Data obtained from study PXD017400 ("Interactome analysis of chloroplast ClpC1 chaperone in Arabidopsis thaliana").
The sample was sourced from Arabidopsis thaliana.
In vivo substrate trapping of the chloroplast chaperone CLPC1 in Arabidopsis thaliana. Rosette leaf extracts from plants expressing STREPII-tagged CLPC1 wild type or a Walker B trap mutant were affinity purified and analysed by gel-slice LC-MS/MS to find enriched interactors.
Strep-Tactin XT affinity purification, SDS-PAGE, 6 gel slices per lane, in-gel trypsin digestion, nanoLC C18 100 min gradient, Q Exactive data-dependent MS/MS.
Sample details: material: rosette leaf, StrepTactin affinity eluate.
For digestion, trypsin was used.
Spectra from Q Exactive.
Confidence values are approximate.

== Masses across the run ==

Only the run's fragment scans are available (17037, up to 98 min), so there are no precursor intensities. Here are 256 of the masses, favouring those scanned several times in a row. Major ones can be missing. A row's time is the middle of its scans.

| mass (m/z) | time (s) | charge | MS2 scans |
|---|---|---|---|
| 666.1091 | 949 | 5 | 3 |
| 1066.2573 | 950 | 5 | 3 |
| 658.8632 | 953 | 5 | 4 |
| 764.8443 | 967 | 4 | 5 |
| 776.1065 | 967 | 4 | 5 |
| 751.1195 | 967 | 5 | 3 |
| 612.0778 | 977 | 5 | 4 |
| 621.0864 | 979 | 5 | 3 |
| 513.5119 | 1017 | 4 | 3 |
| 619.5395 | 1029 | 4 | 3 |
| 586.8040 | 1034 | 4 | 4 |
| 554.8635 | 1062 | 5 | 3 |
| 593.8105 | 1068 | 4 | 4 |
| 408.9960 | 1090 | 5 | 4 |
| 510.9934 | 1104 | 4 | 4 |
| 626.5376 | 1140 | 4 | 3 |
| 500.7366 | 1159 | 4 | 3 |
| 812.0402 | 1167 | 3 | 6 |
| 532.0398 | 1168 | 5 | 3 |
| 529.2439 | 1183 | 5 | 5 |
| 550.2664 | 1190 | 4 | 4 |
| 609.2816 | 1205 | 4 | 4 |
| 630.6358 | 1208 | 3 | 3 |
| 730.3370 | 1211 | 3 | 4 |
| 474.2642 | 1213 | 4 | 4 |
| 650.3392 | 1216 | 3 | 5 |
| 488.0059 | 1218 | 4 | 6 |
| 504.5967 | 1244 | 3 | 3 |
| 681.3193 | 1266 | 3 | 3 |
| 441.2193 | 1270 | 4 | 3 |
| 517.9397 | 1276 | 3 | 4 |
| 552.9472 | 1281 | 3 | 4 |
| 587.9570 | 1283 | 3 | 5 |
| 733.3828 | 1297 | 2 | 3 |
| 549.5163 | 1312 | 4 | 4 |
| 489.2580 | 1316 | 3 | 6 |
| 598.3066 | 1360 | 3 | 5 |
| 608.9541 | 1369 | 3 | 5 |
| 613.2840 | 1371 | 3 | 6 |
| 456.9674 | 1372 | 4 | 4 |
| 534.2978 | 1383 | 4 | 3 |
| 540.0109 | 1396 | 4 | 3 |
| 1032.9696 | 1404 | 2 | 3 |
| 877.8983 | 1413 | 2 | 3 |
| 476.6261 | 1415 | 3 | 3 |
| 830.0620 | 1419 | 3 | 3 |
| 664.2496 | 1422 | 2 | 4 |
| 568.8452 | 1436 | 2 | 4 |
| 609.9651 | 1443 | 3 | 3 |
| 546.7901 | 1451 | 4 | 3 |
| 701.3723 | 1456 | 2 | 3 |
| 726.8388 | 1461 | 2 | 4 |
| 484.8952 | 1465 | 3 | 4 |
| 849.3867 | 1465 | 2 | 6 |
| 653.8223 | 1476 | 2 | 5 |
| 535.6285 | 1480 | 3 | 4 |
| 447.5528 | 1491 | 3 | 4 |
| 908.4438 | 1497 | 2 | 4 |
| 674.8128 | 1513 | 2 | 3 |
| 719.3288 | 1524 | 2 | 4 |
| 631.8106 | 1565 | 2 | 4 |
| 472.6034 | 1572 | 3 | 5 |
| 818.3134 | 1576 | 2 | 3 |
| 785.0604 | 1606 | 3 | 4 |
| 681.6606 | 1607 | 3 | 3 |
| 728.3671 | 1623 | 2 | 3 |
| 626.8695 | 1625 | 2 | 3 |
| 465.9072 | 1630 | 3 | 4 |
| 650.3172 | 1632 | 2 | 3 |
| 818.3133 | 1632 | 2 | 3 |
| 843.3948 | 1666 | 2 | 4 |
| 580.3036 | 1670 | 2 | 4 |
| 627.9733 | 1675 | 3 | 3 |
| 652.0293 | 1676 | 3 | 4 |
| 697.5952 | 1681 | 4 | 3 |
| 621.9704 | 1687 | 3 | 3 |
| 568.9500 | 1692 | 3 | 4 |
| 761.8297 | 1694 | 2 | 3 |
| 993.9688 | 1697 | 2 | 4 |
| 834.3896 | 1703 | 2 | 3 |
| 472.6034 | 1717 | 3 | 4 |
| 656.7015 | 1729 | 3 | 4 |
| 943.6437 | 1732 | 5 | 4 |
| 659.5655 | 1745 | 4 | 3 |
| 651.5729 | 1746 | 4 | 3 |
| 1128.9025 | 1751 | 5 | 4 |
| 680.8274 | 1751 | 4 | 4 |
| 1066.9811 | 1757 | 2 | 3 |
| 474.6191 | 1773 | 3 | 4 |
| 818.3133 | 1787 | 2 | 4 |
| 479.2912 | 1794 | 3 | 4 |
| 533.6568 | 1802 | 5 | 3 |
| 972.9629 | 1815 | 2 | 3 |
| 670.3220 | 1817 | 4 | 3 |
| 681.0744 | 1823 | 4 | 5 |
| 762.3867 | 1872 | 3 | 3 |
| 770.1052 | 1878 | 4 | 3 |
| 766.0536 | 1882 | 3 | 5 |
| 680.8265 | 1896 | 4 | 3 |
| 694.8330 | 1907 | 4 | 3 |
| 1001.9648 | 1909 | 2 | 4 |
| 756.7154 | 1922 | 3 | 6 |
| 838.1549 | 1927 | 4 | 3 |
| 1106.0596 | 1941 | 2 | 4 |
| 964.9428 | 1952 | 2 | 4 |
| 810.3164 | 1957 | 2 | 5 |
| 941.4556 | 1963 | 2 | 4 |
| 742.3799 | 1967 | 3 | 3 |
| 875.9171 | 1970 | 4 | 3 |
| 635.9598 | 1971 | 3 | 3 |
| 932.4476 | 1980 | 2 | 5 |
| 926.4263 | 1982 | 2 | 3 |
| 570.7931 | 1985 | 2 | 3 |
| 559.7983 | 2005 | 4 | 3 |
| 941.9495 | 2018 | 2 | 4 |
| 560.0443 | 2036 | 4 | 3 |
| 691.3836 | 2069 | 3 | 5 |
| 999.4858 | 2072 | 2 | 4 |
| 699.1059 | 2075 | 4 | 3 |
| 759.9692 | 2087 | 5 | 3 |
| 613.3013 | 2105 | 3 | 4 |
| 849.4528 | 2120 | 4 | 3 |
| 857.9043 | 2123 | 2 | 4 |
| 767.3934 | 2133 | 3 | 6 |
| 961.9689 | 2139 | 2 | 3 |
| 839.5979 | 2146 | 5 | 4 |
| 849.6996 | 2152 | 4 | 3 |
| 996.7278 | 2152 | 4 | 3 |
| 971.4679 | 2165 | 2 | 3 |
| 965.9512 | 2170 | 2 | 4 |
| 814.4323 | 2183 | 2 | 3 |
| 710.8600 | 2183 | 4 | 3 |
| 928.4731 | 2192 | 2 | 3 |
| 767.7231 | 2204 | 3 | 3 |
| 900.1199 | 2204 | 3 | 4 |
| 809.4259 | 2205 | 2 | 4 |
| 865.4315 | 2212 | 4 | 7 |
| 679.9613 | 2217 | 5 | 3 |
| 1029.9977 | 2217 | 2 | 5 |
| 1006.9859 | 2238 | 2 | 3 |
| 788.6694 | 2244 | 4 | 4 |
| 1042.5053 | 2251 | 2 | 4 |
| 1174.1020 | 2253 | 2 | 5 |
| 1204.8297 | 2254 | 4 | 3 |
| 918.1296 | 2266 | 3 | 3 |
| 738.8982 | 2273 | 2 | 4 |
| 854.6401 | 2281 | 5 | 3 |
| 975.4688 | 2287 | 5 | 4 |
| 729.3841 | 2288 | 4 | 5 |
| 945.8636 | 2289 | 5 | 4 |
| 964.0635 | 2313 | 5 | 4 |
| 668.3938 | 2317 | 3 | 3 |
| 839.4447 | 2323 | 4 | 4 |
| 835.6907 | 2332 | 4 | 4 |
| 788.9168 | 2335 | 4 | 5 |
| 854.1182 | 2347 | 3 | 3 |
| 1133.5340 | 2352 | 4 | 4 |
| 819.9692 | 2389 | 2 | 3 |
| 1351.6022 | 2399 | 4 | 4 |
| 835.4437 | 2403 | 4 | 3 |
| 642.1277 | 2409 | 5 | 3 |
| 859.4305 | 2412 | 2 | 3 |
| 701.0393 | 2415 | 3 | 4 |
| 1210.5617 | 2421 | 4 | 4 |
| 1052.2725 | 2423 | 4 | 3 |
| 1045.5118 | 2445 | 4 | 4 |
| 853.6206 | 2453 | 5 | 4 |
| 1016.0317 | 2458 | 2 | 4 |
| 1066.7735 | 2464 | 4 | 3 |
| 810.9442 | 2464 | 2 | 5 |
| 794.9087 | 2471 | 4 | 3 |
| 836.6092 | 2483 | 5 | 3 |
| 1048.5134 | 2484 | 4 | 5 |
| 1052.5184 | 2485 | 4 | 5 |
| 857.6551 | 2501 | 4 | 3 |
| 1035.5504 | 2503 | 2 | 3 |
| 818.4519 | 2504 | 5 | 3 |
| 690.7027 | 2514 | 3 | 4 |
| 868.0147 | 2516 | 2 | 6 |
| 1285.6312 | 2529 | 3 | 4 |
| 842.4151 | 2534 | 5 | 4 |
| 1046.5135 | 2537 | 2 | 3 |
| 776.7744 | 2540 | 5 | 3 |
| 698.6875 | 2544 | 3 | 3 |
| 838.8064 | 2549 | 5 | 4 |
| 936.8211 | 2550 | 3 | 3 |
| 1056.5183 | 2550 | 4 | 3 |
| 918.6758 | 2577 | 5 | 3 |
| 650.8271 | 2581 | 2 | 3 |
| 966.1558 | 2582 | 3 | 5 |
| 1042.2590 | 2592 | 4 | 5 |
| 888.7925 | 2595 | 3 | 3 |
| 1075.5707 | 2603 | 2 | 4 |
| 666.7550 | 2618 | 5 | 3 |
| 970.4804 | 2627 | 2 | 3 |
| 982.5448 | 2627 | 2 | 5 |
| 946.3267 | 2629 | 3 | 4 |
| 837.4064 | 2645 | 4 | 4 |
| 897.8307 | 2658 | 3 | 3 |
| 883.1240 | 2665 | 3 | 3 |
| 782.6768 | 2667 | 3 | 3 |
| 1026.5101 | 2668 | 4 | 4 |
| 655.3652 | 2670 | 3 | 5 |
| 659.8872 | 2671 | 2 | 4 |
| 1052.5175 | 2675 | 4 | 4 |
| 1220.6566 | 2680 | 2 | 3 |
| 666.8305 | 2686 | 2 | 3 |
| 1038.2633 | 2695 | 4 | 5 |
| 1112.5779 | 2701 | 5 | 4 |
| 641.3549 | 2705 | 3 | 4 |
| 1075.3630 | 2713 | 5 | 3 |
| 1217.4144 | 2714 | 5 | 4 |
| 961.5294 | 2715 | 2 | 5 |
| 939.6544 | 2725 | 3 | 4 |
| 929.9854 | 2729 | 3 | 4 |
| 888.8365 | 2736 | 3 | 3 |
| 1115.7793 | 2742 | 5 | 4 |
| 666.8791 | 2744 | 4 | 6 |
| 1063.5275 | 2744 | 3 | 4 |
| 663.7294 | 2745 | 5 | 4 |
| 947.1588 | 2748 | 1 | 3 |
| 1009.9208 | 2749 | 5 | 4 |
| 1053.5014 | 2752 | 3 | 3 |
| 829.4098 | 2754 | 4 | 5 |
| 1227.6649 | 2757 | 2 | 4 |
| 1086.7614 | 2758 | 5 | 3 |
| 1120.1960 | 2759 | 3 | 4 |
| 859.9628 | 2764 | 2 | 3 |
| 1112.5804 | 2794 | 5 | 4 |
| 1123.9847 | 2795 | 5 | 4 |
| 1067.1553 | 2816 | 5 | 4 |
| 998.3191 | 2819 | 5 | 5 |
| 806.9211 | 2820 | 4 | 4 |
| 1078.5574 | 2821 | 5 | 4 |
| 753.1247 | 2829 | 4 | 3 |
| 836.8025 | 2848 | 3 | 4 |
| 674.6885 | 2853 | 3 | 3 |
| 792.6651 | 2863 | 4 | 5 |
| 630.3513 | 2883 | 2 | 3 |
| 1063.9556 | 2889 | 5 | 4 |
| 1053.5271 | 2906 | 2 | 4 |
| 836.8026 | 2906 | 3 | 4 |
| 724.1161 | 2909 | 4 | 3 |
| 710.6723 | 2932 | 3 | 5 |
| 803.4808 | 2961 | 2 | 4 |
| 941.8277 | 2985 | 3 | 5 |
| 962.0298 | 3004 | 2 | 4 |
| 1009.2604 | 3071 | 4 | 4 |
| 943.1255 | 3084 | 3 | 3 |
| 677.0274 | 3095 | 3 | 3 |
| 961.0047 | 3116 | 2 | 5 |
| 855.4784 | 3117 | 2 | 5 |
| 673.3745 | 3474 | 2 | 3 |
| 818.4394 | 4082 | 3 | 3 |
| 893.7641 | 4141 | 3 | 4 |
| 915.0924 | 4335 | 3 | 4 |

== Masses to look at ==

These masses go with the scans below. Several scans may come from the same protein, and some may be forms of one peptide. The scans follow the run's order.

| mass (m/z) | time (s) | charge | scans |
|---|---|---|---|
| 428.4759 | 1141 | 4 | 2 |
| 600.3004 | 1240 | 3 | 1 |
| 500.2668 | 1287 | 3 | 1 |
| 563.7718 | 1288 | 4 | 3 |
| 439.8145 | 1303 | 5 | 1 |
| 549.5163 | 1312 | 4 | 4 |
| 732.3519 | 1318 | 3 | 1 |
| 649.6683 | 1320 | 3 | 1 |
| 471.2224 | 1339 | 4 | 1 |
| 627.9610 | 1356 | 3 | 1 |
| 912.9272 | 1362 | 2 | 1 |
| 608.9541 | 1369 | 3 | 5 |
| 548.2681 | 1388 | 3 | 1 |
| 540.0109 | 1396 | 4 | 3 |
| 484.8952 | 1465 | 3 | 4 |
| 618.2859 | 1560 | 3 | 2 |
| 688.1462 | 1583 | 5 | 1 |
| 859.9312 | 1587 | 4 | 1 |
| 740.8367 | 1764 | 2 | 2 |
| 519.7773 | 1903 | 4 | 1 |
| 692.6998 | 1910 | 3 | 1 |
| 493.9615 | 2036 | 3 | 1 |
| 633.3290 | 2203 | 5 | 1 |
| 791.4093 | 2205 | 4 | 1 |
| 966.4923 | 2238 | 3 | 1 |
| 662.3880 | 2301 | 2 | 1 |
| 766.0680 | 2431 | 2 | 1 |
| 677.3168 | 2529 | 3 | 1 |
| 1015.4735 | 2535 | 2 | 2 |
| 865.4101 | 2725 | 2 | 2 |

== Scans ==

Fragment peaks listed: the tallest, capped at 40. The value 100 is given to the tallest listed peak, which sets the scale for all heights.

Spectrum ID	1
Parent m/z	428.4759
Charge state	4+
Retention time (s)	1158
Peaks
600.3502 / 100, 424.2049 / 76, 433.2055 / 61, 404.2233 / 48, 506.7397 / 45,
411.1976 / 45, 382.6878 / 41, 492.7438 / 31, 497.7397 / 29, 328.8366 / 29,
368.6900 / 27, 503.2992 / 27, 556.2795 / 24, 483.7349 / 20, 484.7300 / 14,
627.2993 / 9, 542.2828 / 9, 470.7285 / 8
What it could be:
1) HFRGEHTFVPVTQR | 99%
Protein: Aspartic proteinase A2 (APA2, Q8VYL3)
Annotated peaks: b6^2+ 382.6878, y3 404.2233, b3-17 424.2049, b7^2+ 433.2055, b8-18^2+ 497.7397, y4 503.2992, b8^2+ 506.7397, b9^2+ 556.2795, y5 600.3502, b5 627.2993

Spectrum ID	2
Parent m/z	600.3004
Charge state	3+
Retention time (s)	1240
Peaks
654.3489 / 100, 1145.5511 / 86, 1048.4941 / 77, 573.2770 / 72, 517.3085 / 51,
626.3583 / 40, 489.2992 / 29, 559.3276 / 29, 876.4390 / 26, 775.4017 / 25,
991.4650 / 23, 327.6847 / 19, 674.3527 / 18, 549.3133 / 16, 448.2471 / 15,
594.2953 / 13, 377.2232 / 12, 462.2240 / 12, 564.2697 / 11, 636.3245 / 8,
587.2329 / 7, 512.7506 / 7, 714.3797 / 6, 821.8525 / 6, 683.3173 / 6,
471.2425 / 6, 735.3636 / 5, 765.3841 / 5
What it could be:
1) RGGFVHPGDTTDLAAER | 90%
Protein: Late embryogenesis abundant protein 31 (RAB28, Q9LJ97)
Annotated peaks: b9^2+ 462.2240, b10^2+ 512.7506, y5 559.3276, y11-18^2+ 564.2697, y11^2+ 573.2770, int PGDTTD 587.2329, precursor-18^3+ 594.2953, a6 626.3583, b6-18 636.3245, b6 654.3489, y6 674.3527, y7 775.4017, y8 876.4390, y9 991.4650, y10 1048.4941, y11 1145.5511

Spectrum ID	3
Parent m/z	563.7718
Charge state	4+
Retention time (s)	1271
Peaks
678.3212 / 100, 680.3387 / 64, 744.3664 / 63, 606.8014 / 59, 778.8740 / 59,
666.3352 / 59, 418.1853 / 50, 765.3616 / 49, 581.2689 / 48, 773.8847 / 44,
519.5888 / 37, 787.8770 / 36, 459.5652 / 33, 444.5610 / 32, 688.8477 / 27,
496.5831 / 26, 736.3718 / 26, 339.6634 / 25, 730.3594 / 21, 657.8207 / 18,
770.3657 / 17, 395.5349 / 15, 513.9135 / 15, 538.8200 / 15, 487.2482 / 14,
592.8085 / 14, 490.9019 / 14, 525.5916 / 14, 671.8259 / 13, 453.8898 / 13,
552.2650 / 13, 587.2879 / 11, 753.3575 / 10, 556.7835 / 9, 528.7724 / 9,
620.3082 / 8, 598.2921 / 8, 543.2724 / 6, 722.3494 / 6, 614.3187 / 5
What it could be:
1) VDRTDRH[Carbamidomethyl]FQFQSPYEGGR | 20%
2) VD[Carbamidomethyl]RTDRHFQFQSPYEGGR | 5%
3) VDRTD[Carbamidomethyl]RHFQFQSPYEGGR | 5%
Protein: Oleosin 21.2 kDa (At5g40420, Q39165), if the peptide is right
Annotated peaks under the best match: y6^2+ 339.6634, b10^3+ 453.8898, b11^3+ 496.5831, b12^3+ 525.5916, y5 581.2689, b5 587.2879, b9-17^2+ 598.2921, b9^2+ 606.8014, b10-17^2+ 671.8259, y6 678.3212, b10^2+ 680.3387, b11^2+ 744.3664, y7 765.3616, b12-18^2+ 778.8740, b12^2+ 787.8770

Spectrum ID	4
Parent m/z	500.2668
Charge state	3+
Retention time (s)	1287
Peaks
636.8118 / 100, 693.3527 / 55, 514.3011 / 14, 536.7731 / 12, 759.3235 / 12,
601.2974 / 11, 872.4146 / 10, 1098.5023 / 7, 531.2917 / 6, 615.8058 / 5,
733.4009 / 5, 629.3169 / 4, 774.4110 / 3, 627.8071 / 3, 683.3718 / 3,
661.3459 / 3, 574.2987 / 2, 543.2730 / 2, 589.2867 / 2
What it could be:
1) ILAESAREDLPER | 99%
Protein: Flavonol 7-O-rhamnosyltransferase (UGT89C1, Q9LNE6)
Annotated peaks: y4 514.3011, y9^2+ 536.7731, y10^2+ 601.2974, y11-18^2+ 627.8071, y5 629.3169, y11^2+ 636.8118, y12^2+ 693.3527

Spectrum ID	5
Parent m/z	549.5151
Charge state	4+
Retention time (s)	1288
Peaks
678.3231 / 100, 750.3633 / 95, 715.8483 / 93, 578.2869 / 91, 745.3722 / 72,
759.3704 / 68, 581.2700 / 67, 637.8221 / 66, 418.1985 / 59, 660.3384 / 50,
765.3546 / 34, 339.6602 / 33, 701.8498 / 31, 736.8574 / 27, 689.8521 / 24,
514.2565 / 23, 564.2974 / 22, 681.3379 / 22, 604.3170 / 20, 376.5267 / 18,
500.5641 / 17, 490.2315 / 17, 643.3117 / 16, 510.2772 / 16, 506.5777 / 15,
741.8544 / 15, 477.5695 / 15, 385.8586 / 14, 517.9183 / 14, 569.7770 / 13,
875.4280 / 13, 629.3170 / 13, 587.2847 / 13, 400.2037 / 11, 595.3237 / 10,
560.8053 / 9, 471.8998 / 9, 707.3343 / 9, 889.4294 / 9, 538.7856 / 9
What it could be:
1) VDRTDRHFQFQSPYEGGR | 90%
Protein: Oleosin 21.2 kDa (At5g40420, Q39165)
Annotated peaks: y6^2+ 339.6602, b9^3+ 385.8586, y4 418.1985, b11^3+ 477.5695, b12^3+ 506.5777, b8^2+ 514.2565, b9-17^2+ 569.7770, b9^2+ 578.2869, y5 581.2700, b5 587.2847, b10-17^2+ 643.3117, y6 678.3231, b11-17^2+ 707.3343, b11^2+ 715.8483, b12-18^2+ 750.3633, b12^2+ 759.3704, y7 765.3546, b14^2+ 889.4294

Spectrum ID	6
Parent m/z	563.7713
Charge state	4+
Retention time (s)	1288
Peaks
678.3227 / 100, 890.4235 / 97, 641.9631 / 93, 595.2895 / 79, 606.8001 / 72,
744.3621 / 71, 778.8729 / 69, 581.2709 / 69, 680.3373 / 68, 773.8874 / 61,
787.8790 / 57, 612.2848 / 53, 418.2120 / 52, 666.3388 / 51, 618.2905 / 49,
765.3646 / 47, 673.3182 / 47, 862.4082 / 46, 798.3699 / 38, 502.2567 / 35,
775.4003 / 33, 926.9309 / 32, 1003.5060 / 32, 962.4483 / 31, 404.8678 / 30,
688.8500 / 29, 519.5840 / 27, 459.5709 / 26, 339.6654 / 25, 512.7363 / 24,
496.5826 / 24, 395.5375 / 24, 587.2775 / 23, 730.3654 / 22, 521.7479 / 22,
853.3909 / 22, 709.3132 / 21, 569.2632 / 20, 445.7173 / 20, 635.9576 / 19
What it could be:
1) VDRTDRH[Carbamidomethyl]FQFQSPYEGGR | 20%
2) VD[Carbamidomethyl]RTDRHFQFQSPYEGGR | 5%
3) VDRTD[Carbamidomethyl]RHFQFQSPYEGGR | 5%
4) [Carbamidomethyl]-VDRTDRHFQFQSPYEGGR | 5%
Protein: Oleosin 21.2 kDa (At5g40420, Q39165), if the peptide is right
Annotated peaks under the best match: y6^2+ 339.6654, b9^3+ 404.8678, y4 418.2120, b11^3+ 496.5826, b5-18 569.2632, y5 581.2709, b5 587.2775, b9^2+ 606.8001, b14^3+ 612.2848, y6 678.3227, b10^2+ 680.3373, b11^2+ 744.3621, y7 765.3646, b12-18^2+ 778.8729, b12^2+ 787.8790

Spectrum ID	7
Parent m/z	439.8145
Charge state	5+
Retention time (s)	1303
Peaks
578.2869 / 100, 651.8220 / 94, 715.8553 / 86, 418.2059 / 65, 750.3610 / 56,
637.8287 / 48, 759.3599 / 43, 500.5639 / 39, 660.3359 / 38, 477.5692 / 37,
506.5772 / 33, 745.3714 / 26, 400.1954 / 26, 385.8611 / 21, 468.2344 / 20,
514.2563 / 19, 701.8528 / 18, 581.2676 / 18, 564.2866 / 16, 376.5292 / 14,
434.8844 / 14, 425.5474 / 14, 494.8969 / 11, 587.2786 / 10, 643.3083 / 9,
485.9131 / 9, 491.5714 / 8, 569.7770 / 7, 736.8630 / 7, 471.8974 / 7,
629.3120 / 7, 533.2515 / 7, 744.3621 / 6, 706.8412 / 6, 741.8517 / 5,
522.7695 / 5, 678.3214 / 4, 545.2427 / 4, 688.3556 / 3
Same neutral mass as scan 5, in a different charge state and at about the same time. The peaks in common include scan 5's b9^3+, b11^2+, b11^3+, b12^2+, b12^3+, y4, y5 and y6.
What it could be:
1) VDRTDRHFQFQSPYEGGR | 90%
Protein: Oleosin 21.2 kDa (At5g40420, Q39165)
Annotated peaks: b9^3+ 385.8611, y4-18 400.1954, y4 418.2059, b10^3+ 434.8844, b11^3+ 477.5692, b12^3+ 506.5772, b8^2+ 514.2563, b9-17^2+ 569.7770, b9^2+ 578.2869, y5 581.2676, b5 587.2786, b10-17^2+ 643.3083, b10^2+ 651.8220, y6 678.3214, b11-18^2+ 706.8412, b11^2+ 715.8553, b12-18^2+ 750.3610, b12^2+ 759.3599

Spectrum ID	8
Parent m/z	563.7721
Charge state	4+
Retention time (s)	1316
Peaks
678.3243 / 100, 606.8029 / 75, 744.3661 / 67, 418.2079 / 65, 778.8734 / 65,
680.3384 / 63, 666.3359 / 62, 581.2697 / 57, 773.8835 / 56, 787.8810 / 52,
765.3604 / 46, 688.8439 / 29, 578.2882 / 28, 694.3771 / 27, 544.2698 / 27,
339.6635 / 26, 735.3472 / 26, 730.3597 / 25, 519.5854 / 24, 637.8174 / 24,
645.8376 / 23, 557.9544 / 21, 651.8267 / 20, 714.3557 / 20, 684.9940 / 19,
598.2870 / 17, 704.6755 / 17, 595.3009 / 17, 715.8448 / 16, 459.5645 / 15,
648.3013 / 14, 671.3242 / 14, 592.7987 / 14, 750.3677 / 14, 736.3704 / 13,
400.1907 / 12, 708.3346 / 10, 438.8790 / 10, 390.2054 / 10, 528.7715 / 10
What it could be:
1) VDRTDRH[Carbamidomethyl]FQFQSPYEGGR | 15%
2) VD[Carbamidomethyl]RTDRHFQFQSPYEGGR | 5%
3) VDRTD[Carbamidomethyl]RHFQFQSPYEGGR | 5%
4) [Carbamidomethyl]-VDRTDRHFQFQSPYEGGR | 5%
Protein: Oleosin 21.2 kDa (At5g40420, Q39165), if the peptide is right
Annotated peaks under the best match: y6^2+ 339.6635, y4-18 400.1907, y4 418.2079, y5 581.2697, b9-17^2+ 598.2870, b9^2+ 606.8029, b10-18^2+ 671.3242, y6 678.3243, b10^2+ 680.3384, b11^2+ 744.3661, y7 765.3604, b12-18^2+ 778.8734, b12^2+ 787.8810

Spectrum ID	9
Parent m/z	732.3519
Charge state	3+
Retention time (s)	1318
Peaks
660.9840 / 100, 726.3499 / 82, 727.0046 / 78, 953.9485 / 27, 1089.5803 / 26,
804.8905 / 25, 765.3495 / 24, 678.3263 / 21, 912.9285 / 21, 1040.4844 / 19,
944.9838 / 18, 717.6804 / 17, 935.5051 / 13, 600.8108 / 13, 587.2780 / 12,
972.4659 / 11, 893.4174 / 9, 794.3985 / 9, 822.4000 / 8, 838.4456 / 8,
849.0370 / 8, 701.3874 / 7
The same neutral mass as scan 5, at another charge and at about the same time. The peaks in common include that scan's b5, y6 and y7.
What it could be:
1) VDRTDRHFQFQSPYEGGR | 90%
Protein: Oleosin 21.2 kDa (At5g40420, Q39165)
Annotated peaks: b5 587.2780, y16^3+ 660.9840, y6 678.3263, precursor-18^3+ 726.3499, y7 765.3495, y13^2+ 804.8905, y8 893.4174, y15^2+ 912.9285, b15^2+ 953.9485, y9 1040.4844

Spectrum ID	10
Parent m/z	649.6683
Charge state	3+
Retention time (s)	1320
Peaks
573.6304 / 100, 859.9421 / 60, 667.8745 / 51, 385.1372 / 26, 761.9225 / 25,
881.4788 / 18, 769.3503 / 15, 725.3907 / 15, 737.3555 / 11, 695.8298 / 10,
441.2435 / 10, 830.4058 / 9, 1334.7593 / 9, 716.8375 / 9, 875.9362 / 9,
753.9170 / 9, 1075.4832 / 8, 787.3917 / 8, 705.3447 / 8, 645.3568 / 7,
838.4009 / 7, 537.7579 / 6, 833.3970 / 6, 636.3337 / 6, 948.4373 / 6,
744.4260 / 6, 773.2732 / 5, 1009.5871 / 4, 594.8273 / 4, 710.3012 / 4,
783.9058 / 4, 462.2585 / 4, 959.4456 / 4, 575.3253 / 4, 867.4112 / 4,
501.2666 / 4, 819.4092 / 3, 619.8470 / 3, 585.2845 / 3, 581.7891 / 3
What it could be:
1) EVPGDDPEVKHVAEQAVK | 90%
Protein: Cysteine proteinase inhibitor 6 (CYS6, Q8H0X6)
Annotated peaks: int PGDD 385.1372, y8^2+ 441.2435, y16^3+ 573.6304, y6 645.3568, y12^2+ 667.8745, b7 710.3012, y13^2+ 725.3907, y7 744.4260, y16^2+ 859.9421, y8 881.4788, y9 1009.5871, y12 1334.7593

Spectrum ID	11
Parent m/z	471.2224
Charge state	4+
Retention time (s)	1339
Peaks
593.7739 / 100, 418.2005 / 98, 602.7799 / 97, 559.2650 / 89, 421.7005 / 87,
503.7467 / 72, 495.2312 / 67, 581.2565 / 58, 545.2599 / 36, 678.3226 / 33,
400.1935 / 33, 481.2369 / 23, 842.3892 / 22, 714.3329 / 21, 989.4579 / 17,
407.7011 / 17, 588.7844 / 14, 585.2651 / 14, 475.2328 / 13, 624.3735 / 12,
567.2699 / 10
What it could be:
1) TDRH[Carbamidomethyl]FQFQSPYEGGR | 35%
2) TD[Carbamidomethyl]RHFQFQSPYEGGR | 20%
3) [Carbamidomethyl]-TDRHFQFQSPYEGGR | 15%
Protein: Oleosin 21.2 kDa (At5g40420, Q39165), if the peptide is right
Annotated peaks under the best match: y4-18 400.1935, y4 418.2005, b6^2+ 421.7005, b7^2+ 495.2312, b8^2+ 559.2650, b4 567.2699, b9-18^2+ 593.7739, b9^2+ 602.7799, y6 678.3226, b5 714.3329, b6 842.3892, b7 989.4579

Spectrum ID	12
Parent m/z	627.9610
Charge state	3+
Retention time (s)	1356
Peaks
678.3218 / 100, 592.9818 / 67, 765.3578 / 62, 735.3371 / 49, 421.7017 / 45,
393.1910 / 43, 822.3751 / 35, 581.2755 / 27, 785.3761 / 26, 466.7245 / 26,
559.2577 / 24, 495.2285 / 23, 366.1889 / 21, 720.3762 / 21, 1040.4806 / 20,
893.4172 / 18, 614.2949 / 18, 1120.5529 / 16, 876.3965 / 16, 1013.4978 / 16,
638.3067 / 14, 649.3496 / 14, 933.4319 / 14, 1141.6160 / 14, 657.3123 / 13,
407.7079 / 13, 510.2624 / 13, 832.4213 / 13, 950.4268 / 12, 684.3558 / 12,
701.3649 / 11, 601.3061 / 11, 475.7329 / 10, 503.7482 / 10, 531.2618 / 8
What it could be: unassigned

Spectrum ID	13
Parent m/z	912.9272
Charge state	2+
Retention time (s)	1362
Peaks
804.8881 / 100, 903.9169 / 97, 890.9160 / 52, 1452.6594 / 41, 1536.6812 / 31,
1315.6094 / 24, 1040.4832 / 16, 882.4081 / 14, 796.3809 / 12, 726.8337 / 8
What it could be:
1) TDRHFQFQSPYEGGR | 90%
Protein: Oleosin 21.2 kDa (At5g40420, Q39165)
Annotated peaks: y12^2+ 726.8337, y13-17^2+ 796.3809, y13^2+ 804.8881, precursor-18^2+ 903.9169, y9 1040.4832, y11 1315.6094, y12 1452.6594, b12 1536.6812

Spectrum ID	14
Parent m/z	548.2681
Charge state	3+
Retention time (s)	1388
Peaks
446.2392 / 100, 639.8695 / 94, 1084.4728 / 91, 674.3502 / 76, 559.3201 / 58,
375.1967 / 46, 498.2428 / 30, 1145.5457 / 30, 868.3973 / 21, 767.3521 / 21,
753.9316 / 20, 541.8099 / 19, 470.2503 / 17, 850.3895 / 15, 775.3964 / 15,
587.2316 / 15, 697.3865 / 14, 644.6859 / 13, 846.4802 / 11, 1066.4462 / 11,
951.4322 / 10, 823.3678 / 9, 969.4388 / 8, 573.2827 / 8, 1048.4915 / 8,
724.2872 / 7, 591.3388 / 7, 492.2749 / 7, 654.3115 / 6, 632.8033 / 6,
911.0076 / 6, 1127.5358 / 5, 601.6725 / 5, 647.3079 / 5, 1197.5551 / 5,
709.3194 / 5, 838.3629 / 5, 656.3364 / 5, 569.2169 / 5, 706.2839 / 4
Compared with scan 2, the neutral mass is about 156.10 Da lighter. Shared peaks include that scan's y5, y6, y7, y10, y11 and y11^2+. Shifted by that mass: scan 2's b6 to 498.2428 (b5 here).
What it could be:
1) GGFVHPGDTTDLAAER | 99%
Protein: Late embryogenesis abundant protein 31 (RAB28, Q9LJ97)
Annotated peaks: y3 375.1967, y4 446.2392, a5 470.2503, b5 498.2428, y5 559.3201, y11^2+ 573.2827, int PGDTTD 587.2316, y12-18^2+ 632.8033, y6-18 656.3364, y6 674.3502, b8 767.3521, y7 775.3964, b9-18 850.3895, b9 868.3973, b10-18 951.4322, b10 969.4388, y10 1048.4915, b11-18 1066.4462, b11 1084.4728, y11-18 1127.5358, y11 1145.5457, b12 1197.5551

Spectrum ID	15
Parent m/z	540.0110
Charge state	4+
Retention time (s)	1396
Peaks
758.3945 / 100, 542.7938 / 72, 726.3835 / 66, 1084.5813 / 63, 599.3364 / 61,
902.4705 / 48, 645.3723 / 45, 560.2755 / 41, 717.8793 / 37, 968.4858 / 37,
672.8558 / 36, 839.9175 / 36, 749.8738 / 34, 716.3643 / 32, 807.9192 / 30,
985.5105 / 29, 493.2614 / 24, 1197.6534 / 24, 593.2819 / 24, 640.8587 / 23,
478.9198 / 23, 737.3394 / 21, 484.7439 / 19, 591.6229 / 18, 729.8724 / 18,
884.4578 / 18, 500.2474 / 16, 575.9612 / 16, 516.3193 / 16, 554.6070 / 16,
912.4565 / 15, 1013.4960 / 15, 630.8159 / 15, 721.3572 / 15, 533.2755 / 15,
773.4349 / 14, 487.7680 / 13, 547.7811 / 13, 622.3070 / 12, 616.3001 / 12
What it could be: unassigned

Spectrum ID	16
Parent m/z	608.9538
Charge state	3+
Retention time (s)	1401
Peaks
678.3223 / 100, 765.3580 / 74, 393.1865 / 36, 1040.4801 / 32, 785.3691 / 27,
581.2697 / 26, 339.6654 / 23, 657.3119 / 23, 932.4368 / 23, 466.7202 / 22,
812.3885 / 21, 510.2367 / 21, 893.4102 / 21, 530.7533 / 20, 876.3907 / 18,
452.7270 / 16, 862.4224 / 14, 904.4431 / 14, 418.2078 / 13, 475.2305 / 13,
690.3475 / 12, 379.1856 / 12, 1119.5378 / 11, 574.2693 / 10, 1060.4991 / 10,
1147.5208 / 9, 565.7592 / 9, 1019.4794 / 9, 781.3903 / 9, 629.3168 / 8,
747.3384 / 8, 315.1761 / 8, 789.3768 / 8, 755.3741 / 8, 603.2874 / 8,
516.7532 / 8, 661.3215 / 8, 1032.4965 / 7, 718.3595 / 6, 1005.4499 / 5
Against scan 5, this peptide measures about 370.19 Da lighter. Recurring here: scan 5's y4, y5, y6, y6^2+ and y7. Moved by the same mass, divided by the ion's charge: that scan's b9^2+ to 393.1865 (b6^2+ here), b11^2+ to 530.7533 (b8^2+ here), b12^2+ to 574.2693 (b9^2+ here).
What it could be:
1) TDRHFQFQSPYEGGR | 99%
Protein: Oleosin 21.2 kDa (At5g40420, Q39165)
Annotated peaks: y6^2+ 339.6654, b6^2+ 393.1865, y4 418.2078, b7^2+ 466.7202, b4 510.2367, b8^2+ 530.7533, b9-17^2+ 565.7592, b9^2+ 574.2693, y5 581.2697, a5 629.3168, b5 657.3119, y6 678.3223, y7-18 747.3384, y7 765.3580, b6 785.3691, y8-17 876.3907, y8 893.4102, a7 904.4431, b7 932.4368, a8 1032.4965, y9 1040.4801, b8 1060.4991, a9 1119.5378, b9 1147.5208

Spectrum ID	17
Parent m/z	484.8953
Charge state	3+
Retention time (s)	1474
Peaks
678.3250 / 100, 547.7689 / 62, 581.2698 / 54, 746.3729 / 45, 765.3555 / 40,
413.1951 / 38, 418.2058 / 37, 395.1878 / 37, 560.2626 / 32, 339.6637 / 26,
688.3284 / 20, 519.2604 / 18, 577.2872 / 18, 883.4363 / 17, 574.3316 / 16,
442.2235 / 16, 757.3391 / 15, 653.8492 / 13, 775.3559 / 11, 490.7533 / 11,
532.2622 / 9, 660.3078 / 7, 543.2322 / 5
Compared with scan 16, this peptide measures about 372.18 Da lighter. Recurring here: that scan's y4, y5, y6, y6^2+ and y7. Shifted by that mass: that scan's b6 to 413.1951 (b3 here), b7 to 560.2626 (b4 here), b8 to 688.3284 (b5 here), b9 to 775.3559 (b6 here).
What it could be:
1) HFQFQSPYEGGR | 99%
Protein: Oleosin 21.2 kDa (At5g40420, Q39165)
Annotated peaks: y6^2+ 339.6637, b3-18 395.1878, b3 413.1951, y4 418.2058, b4-17 543.2322, b4 560.2626, y5 581.2698, y6-18 660.3078, y6 678.3250, b5 688.3284, b6-18 757.3391, y7 765.3555, b6 775.3559

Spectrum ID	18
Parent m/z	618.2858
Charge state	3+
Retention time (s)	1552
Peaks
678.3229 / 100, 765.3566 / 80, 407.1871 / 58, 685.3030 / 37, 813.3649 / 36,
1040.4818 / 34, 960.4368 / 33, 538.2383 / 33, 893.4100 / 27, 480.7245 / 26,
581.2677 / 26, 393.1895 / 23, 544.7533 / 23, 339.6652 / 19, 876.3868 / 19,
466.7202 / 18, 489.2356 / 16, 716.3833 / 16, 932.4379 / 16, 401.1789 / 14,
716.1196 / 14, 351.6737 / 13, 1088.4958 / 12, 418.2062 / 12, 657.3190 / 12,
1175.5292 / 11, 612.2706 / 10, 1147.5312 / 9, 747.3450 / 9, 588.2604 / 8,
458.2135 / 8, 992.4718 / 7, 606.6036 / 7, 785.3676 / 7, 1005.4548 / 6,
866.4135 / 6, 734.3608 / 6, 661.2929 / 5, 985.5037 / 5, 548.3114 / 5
Compared with scan 16, the neutral mass is about 28.00 Da heavier. Recurring here: scan 16's y4, y5, y6, y6^2+, y7, y8 and y9. Shifted by that mass, divided by the ion's charge: scan 16's b4 to 538.2383, b5 to 685.3030, b6 to 813.3649, b6^2+ to 407.1871, b7 to 960.4368.
What it could be:
1) [Formyl]-TDRHFQFQSPYEGGR | 90%
Protein: Oleosin 21.2 kDa (At5g40420, Q39165)
Annotated peaks: y6^2+ 339.6652, b3 401.1789, b6^2+ 407.1871, y4 418.2062, b7^2+ 480.7245, b4 538.2383, b8^2+ 544.7533, y5 581.2677, b9^2+ 588.2604, y6-17 661.2929, y6 678.3229, b5 685.3030, y7-18 747.3450, y7 765.3566, a6 785.3676, b6 813.3649, y8-17 876.3868, y8 893.4100, a7 932.4379, b7 960.4368, y9 1040.4818, b8 1088.4958, a9 1147.5312, b9 1175.5292

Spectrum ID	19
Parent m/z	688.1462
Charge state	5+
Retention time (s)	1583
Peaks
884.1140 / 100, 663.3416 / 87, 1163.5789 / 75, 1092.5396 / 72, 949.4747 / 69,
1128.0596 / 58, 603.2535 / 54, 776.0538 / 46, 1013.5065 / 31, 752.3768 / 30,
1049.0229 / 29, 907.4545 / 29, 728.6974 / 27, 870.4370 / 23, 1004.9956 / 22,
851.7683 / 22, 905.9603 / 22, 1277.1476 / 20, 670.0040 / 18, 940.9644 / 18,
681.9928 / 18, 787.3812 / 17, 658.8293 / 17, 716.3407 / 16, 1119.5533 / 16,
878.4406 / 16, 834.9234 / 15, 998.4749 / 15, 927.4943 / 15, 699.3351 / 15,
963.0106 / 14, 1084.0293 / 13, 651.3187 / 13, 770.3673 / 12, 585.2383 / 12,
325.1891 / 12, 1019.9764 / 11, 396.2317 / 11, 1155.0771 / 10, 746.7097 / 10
What it could be:
1) AC[Carbamidomethyl]GTNVIAPGGIAASAQSAANHNATIDRDEDKIK | 90%
Protein: Late embryogenesis abundant protein 31 (RAB28, Q9LJ97)
Annotated peaks: int PGGI 325.1891, b6 603.2535, b7 716.3407, y20^3+ 728.6974, y21^3+ 752.3768, y22^3+ 776.0538, b8 787.3812, y14^2+ 834.9234, y25^3+ 851.7683, y15^2+ 870.4370, y26^3+ 884.1140, y16^2+ 905.9603, y17-17^2+ 940.9644, y17^2+ 949.4747, b11 998.4749, y18-17^2+ 1004.9956, y18^2+ 1013.5065, y19^2+ 1049.0229, y20-17^2+ 1084.0293, y20^2+ 1092.5396, y21-17^2+ 1119.5533, y21^2+ 1128.0596, y22-17^2+ 1155.0771, y22^2+ 1163.5789, y25^2+ 1277.1476

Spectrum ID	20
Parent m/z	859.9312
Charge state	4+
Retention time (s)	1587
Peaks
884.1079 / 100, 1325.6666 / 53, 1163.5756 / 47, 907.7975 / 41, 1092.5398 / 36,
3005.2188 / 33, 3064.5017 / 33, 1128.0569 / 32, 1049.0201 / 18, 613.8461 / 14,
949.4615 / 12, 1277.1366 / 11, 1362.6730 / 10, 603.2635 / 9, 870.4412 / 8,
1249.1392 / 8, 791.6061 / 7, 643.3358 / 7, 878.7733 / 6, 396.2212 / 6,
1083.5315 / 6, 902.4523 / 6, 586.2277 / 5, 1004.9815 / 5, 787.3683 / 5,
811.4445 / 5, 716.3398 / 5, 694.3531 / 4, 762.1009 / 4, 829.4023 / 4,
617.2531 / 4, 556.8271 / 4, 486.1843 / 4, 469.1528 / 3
Same neutral mass as scan 19, in a different charge state and at about the same time. Recurring here: that scan's y15^2+, y17^2+, y19^2+, y20^2+, y21^2+, y22^2+, y25^2+ and y26^3+.
What it could be:
1) AC[Carbamidomethyl]GTNVIAPGGIAASAQSAANHNATIDRDEDKIK | 90%
Protein: Late embryogenesis abundant protein 31 (RAB28, Q9LJ97)
Annotated peaks: b5-18 486.1843, b6-17 586.2277, b6 603.2635, y11-18^2+ 643.3358, b7 716.3398, b8 787.3683, y15^2+ 870.4412, y26^3+ 884.1079, y27^3+ 907.7975, y17^2+ 949.4615, y18-17^2+ 1004.9815, y19^2+ 1049.0201, y20-18^2+ 1083.5315, y20^2+ 1092.5398, y21^2+ 1128.0569, y22^2+ 1163.5756, y25^2+ 1277.1366, y26^2+ 1325.6666

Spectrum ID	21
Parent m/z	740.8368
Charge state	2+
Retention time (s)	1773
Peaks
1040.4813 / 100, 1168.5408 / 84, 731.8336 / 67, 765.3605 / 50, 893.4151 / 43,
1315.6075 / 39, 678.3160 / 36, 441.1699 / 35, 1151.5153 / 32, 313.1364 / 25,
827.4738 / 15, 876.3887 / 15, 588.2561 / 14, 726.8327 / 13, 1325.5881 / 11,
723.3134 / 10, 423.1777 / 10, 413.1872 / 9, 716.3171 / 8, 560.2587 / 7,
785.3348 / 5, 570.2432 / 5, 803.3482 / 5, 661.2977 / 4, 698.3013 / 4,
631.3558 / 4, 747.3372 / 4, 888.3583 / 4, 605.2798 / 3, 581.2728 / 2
Against scan 17, the neutral mass is about 27.99 Da heavier. Shared peaks include scan 17's y5, y6 and y7. Shifted by that mass: scan 17's b4 to 588.2561, b5 to 716.3171, b6 to 803.3482.
What it could be:
1) [Formyl]-HFQFQSPYEGGR | 85%
Protein: Oleosin 21.2 kDa (At5g40420, Q39165)
Annotated peaks: b3-18 423.1777, a4 560.2587, b4-18 570.2432, y5 581.2728, b4 588.2561, y6-17 661.2977, y6 678.3160, b5-18 698.3013, b5 716.3171, precursor-18^2+ 731.8336, y7-18 747.3372, y7 765.3605, b6-18 785.3348, b6 803.3482, y8-17 876.3887, y8 893.4151, y9 1040.4813, y10-17 1151.5153, y10 1168.5408, y11 1315.6075

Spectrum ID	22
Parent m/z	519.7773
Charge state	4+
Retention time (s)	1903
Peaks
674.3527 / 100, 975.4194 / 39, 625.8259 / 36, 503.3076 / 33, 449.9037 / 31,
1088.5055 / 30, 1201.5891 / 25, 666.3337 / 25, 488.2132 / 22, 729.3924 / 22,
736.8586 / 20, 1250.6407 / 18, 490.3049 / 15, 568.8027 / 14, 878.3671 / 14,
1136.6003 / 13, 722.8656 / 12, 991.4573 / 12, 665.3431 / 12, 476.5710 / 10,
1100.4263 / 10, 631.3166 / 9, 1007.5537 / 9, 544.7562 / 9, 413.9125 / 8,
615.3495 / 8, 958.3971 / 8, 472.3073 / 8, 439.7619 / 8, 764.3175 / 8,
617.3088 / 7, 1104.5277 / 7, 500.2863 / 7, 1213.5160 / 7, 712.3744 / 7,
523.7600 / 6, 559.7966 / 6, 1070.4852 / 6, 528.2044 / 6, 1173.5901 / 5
What it could be:
1) KIEFPNPNEESRFDILK | 90%
Protein: 26S proteasome regulatory subunit 8 homolog A (RPT6A, Q9C5U3) (or a close relative)
Annotated peaks: y7^2+ 439.7619, y11^3+ 449.9037, int EFPN 488.2132, b4-18 500.2863, y9-18^2+ 559.7966, y9^2+ 568.8027, b5 615.3495, y10-17^2+ 617.3088, y10^2+ 625.8259, y11-18^2+ 665.3431, y11^2+ 674.3527, b6-17 712.3744, y12-17^2+ 722.8656, b6 729.3924, y8 1007.5537, y9 1136.6003, y10 1250.6407

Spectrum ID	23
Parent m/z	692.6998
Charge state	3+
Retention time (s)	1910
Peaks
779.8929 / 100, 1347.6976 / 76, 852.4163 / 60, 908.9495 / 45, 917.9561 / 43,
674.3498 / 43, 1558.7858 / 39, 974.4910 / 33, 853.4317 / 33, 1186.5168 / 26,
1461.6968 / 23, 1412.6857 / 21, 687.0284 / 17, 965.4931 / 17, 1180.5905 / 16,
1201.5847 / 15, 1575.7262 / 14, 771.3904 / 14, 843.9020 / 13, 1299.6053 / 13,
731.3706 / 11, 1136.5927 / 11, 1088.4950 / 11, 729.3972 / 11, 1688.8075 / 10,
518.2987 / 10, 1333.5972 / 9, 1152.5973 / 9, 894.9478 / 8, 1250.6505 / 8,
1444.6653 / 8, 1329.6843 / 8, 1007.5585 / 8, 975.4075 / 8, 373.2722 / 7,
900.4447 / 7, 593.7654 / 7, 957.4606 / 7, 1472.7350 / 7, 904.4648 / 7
The same neutral mass as scan 22, in a different charge state and at about the same time. The peaks in common include that scan's b6, y8, y9, y10 and y11^2+.
What it could be:
1) KIEFPNPNEESRFDILK | 99%
Protein: 26S proteasome regulatory subunit 8 homolog A (RPT6A, Q9C5U3) (or a close relative)
Annotated peaks: b4 518.2987, y11^2+ 674.3498, precursor-17^3+ 687.0284, b6 729.3972, y12^2+ 731.3706, y13-17^2+ 771.3904, y13^2+ 779.8929, b14-17^2+ 843.9020, b14^2+ 852.4163, y14^2+ 853.4317, b15-17^2+ 900.4447, b15^2+ 908.9495, y15^2+ 917.9561, b16^2+ 965.4931, y16^2+ 974.4910, y8 1007.5585, y9 1136.5927, y10 1250.6505, y11-18 1329.6843, y11 1347.6976, y13 1558.7858, y14-17 1688.8075

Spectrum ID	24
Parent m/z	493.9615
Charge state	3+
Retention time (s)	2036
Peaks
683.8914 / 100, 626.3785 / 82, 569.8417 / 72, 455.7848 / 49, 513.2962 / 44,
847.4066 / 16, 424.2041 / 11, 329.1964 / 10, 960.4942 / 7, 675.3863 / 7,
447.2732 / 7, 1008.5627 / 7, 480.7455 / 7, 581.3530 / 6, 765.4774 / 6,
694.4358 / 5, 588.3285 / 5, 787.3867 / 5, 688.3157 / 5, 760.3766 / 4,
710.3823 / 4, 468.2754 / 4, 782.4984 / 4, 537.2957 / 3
What it could be:
1) IDILDQALLRPGR | 99%
Protein: 26S proteasome regulatory subunit 8 homolog A (RPT6A, Q9C5U3) (or a close relative)
Annotated peaks: y3 329.1964, y8-17^2+ 447.2732, y8^2+ 455.7848, y4-17 468.2754, y9^2+ 513.2962, y10^2+ 569.8417, y5-17 581.3530, y11^2+ 626.3785, y12-17^2+ 675.3863, y12^2+ 683.8914, y6-17 694.4358, y7-17 765.4774, y7 782.4984, y9-17 1008.5627

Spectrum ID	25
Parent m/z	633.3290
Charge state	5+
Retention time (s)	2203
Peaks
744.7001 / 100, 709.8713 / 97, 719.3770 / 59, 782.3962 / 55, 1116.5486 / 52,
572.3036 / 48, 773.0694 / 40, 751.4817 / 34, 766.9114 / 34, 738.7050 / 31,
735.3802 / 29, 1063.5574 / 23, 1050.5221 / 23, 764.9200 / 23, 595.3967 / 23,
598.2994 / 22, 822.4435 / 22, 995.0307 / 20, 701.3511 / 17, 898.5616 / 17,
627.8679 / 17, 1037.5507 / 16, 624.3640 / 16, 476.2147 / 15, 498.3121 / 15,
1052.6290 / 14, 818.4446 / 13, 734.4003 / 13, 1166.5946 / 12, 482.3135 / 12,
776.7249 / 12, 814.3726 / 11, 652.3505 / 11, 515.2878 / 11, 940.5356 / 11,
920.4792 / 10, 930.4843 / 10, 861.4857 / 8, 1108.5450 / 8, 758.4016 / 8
What it could be:
1) RPVFSFWLNRDPKSEEGGEIVFGGVDPK | 90%
Protein: Aspartic proteinase A2 (APA2, Q8VYL3)
Annotated peaks: y5 515.2878, y6 572.3036, b10^2+ 652.3505, b11^2+ 709.8713, y7 719.3770, b6 734.4003, b19^3+ 744.7001, b12^2+ 758.4016, b20^3+ 782.3962, y8 818.4446, b13^2+ 822.4435, b7 920.4792, b15^2+ 930.4843, b19^2+ 1116.5486

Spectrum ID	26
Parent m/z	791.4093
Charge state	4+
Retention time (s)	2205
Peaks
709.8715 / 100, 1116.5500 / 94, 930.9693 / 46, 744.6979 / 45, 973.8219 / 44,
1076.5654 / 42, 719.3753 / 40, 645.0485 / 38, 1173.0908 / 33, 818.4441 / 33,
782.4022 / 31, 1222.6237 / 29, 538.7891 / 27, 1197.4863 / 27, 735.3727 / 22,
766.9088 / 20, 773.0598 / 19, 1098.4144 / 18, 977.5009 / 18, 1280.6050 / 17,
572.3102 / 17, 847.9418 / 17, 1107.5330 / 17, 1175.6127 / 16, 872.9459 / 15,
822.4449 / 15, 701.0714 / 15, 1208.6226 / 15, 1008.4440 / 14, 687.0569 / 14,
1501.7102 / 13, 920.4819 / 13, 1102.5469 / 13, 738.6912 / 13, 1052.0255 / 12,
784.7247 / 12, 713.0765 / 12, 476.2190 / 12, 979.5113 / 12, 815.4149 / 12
The same neutral mass as scan 25, at another charge and at about the same time. Shared peaks include that scan's b11^2+, b13^2+, b19^2+, b19^3+, b20^3+, y6, y7 and y8.
What it could be:
1) RPVFSFWLNRDPKSEEGGEIVFGGVDPK | 90%
Protein: Aspartic proteinase A2 (APA2, Q8VYL3)
Annotated peaks: y6 572.3102, b11^2+ 709.8715, y7 719.3753, b19^3+ 744.6979, b20^3+ 782.4022, b21^3+ 815.4149, y8 818.4441, b13^2+ 822.4449, y17^2+ 872.9459, b7 920.4819, b26^3+ 973.8219, b18^2+ 1052.0255, b19-18^2+ 1107.5330, b19^2+ 1116.5500, b20^2+ 1173.0908, b21^2+ 1222.6237, y15-18 1501.7102

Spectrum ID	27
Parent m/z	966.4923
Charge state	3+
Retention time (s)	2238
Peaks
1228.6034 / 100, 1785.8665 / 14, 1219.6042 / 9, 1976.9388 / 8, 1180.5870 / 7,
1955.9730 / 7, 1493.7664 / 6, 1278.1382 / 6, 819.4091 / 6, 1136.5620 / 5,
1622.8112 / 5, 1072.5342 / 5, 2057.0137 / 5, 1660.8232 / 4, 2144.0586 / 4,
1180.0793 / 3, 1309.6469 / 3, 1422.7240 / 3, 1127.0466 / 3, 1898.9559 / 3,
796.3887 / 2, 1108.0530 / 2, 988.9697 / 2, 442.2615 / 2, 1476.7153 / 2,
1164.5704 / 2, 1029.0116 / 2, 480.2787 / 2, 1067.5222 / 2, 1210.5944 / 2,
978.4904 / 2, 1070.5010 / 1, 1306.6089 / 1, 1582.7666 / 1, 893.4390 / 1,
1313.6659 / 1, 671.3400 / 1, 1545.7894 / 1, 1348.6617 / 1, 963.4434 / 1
What it could be:
1) VTAAVPSGASTGIYEALELRDGGSDYLGK | 99%
Protein: Bifunctional enolase 2/transcriptional activator (ENO2, P25696)
Annotated peaks: b5 442.2615, y4 480.2787, y8 796.3887, y16^2+ 893.4390, y18^2+ 978.4904, y19^2+ 1029.0116, y10 1067.5222, y20^2+ 1072.5342, y21^2+ 1108.0530, y22^2+ 1136.5620, y23^2+ 1180.0793, y11 1180.5870, y24-18^2+ 1219.6042, y24^2+ 1228.6034, y25^2+ 1278.1382, y12 1309.6469, y26^2+ 1313.6659, y13 1422.7240, y14 1493.7664, y15 1622.8112, y16 1785.8665, y17 1898.9559, y18 1955.9730, y19 2057.0137, y20 2144.0586

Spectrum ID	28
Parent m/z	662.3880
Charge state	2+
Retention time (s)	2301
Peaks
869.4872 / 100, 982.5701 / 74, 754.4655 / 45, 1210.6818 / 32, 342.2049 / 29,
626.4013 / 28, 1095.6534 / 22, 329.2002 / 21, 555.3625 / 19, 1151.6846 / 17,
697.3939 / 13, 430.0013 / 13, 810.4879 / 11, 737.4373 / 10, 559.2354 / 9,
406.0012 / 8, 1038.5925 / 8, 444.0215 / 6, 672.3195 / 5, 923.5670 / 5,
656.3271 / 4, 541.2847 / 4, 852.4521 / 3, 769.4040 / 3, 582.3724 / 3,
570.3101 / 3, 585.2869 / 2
What it could be:
1) IDILDQALLRPG | 99%
Protein: 26S proteasome regulatory subunit 8 homolog A (RPT6A, Q9C5U3) (or a close relative)
Annotated peaks: b3 342.2049, y5 555.3625, b5 570.3101, y6 626.4013, y7-17 737.4373, y7 754.4655, b7 769.4040, y8-17 852.4521, y8 869.4872, y9 982.5701, y10 1095.6534, b10 1151.6846, y11 1210.6818

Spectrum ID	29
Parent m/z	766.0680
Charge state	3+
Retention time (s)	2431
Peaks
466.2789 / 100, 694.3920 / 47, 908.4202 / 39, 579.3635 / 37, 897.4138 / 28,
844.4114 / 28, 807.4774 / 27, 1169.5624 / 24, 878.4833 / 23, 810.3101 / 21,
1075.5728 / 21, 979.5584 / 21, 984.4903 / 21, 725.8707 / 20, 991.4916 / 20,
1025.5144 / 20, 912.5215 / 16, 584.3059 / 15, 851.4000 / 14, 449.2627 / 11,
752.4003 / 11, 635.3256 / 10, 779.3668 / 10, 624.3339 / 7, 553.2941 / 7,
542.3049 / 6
What it could be:
1) IGEGPVAQC[Carbamidomethyl]ISGFTALDIPPPR with an M+1 precursor | 90%
Protein: Aspartic proteinase A2 (APA2, Q8VYL3)
Annotated peaks: y4 466.2789, b6 553.2941, y5 579.3635, b7 624.3339, y6 694.3920, b8 752.4003, y7 807.4774, y9 979.5584, b10 1025.5144, b12 1169.5624

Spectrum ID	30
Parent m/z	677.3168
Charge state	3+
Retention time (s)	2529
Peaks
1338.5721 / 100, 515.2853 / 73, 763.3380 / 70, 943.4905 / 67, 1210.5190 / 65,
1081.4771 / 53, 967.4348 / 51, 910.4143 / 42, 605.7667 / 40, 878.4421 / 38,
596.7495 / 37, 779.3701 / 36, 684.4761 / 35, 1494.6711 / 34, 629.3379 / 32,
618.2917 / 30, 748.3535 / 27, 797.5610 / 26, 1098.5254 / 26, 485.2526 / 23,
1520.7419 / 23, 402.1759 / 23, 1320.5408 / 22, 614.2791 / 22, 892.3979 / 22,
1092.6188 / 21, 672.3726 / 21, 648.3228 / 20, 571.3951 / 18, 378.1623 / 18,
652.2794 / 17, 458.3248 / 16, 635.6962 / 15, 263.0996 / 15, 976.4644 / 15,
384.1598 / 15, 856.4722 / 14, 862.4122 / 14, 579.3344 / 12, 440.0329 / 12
What it could be:
1) YHTVFDFGNEQVGFAEAV | 99%
Protein: Aspartic proteinase A2 (APA2, Q8VYL3)
Annotated peaks: b3-18 384.1598, b3 402.1759, int HTVF 485.2526, b10-18^2+ 596.7495, b10^2+ 605.7667, b5 648.3228, b6 763.3380, b7-18 892.3979, b7 910.4143, b8 967.4348, b9 1081.4771, b10 1210.5190, b11 1338.5721, b13 1494.6711

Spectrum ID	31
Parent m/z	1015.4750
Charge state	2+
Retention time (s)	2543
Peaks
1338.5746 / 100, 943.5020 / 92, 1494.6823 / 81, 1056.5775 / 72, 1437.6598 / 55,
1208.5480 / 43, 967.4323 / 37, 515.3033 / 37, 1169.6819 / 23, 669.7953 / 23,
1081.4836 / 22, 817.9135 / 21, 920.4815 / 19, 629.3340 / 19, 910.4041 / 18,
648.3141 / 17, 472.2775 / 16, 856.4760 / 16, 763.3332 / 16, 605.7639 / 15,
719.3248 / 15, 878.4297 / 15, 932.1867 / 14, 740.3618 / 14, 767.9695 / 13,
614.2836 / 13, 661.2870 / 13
The same neutral mass as scan 30, at another charge and at about the same time. Shared peaks include scan 30's b5, b6, b7, b8, b9, b10^2+, b11 and b13.
What it could be:
1) YHTVFDFGNEQVGFAEAV | 99%
Protein: Aspartic proteinase A2 (APA2, Q8VYL3)
Annotated peaks: b10^2+ 605.7639, b5 648.3141, b11-17^2+ 661.2870, b11^2+ 669.7953, b12^2+ 719.3248, b6 763.3332, b7 910.4041, b8 967.4323, b9 1081.4836, b11 1338.5746, b12 1437.6598, b13 1494.6823

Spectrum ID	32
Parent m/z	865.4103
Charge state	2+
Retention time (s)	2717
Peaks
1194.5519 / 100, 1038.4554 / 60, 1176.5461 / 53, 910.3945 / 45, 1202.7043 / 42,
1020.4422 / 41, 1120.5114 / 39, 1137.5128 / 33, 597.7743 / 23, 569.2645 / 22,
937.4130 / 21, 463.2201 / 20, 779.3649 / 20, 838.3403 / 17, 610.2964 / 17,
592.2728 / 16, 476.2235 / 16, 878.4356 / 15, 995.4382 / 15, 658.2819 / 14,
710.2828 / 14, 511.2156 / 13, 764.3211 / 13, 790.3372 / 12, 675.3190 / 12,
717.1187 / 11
Against scan 30, this peptide measures about 300.12 Da lighter. Moved by the same mass: that scan's b6 to 463.2201 (b4 here), b7 to 610.2964 (b5 here), b10 to 910.3945 (b8 here), b11 to 1038.4554 (b9 here), b13 to 1194.5519 (b11 here).
What it could be:
1) TVFDFGNEQVGFAEAV | 90%
Protein: Aspartic proteinase A2 (APA2, Q8VYL3)
Annotated peaks: b4 463.2201, b5-18 592.2728, b5 610.2964, b7-17 764.3211, b8 910.3945, b9-18 1020.4422, b9 1038.4554, y11 1120.5114, b10 1137.5128, b11-18 1176.5461, b11 1194.5519

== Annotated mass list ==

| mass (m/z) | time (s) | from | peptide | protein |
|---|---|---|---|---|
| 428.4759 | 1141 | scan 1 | HFRGEHTFVPVTQR | APA2 |
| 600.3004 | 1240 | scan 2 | RGGFVHPGDTTDLAAER | RAB28 |
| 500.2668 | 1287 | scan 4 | ILAESAREDLPER | UGT89C1 |
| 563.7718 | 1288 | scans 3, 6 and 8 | VDRTDRH[Carbamidomethyl]FQFQSPYEGGR (only a guess) | At5g40420, if the peptide is right |
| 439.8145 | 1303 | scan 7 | VDRTDRHFQFQSPYEGGR | At5g40420 |
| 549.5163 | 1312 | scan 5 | VDRTDRHFQFQSPYEGGR | At5g40420 |
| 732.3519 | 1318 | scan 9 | VDRTDRHFQFQSPYEGGR | At5g40420 |
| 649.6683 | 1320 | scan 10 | EVPGDDPEVKHVAEQAVK | CYS6 |
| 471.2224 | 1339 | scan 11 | TDRH[Carbamidomethyl]FQFQSPYEGGR (only a guess) | At5g40420, if the peptide is right |
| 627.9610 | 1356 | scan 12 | not assigned | - |
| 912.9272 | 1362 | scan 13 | TDRHFQFQSPYEGGR | At5g40420 |
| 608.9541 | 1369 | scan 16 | TDRHFQFQSPYEGGR | At5g40420 |
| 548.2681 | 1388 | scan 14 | GGFVHPGDTTDLAAER | RAB28 |
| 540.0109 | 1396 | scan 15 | not assigned | - |
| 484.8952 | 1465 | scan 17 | HFQFQSPYEGGR | At5g40420 |
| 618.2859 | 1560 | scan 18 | [Formyl]-TDRHFQFQSPYEGGR | At5g40420 |
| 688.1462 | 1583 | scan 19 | AC[Carbamidomethyl]GTNVIAPGGIAASAQSAANHNATIDRDEDKIK | RAB28 |
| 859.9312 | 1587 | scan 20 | AC[Carbamidomethyl]GTNVIAPGGIAASAQSAANHNATIDRDEDKIK | RAB28 |
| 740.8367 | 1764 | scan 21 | [Formyl]-HFQFQSPYEGGR | At5g40420 |
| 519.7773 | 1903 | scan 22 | KIEFPNPNEESRFDILK | RPT6A (or a close relative) |
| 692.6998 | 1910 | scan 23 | KIEFPNPNEESRFDILK | RPT6A (or a close relative) |
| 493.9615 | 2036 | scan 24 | IDILDQALLRPGR | RPT6A (or a close relative) |
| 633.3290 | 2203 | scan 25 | RPVFSFWLNRDPKSEEGGEIVFGGVDPK | APA2 |
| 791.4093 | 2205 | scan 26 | RPVFSFWLNRDPKSEEGGEIVFGGVDPK | APA2 |
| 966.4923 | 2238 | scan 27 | VTAAVPSGASTGIYEALELRDGGSDYLGK | ENO2 |
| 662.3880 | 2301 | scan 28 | IDILDQALLRPG | RPT6A (or a close relative) |
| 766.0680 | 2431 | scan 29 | IGEGPVAQC[Carbamidomethyl]ISGFTALDIPPPR with an M+1 precursor | APA2 |
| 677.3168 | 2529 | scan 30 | YHTVFDFGNEQVGFAEAV | APA2 |
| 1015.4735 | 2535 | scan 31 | YHTVFDFGNEQVGFAEAV | APA2 |
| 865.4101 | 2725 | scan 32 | TVFDFGNEQVGFAEAV | APA2 |

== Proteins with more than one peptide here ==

- Scans 1, 25, 26, 29, 30, 31 and 32: 5 peptides of Aspartic proteinase A2 (APA2, Q8VYL3). These scans cover residues 224-265, 461-482 and 496-513 of its 513 residues.
- Scans 2, 14, 19 and 20: 3 peptides of Late embryogenesis abundant protein 31 (RAB28, Q9LJ97). These scans cover residues 68-84 and 169-202 of its 262 residues.
- Scans 5, 7, 9, 13, 16, 17, 18 and 21: 3 peptides of Oleosin 21.2 kDa (At5g40420, Q39165). These scans cover residues 7-24 of its 199 residues. Scans 3, 6, 8 and 11 may belong here too.
- Scans 22, 23, 24 and 28: 3 peptides of 26S proteasome regulatory subunit 8 homolog A (RPT6A, Q9C5U3). These scans cover residues 311-323 and 327-343 of its 419 residues. Each could also come from a close relative.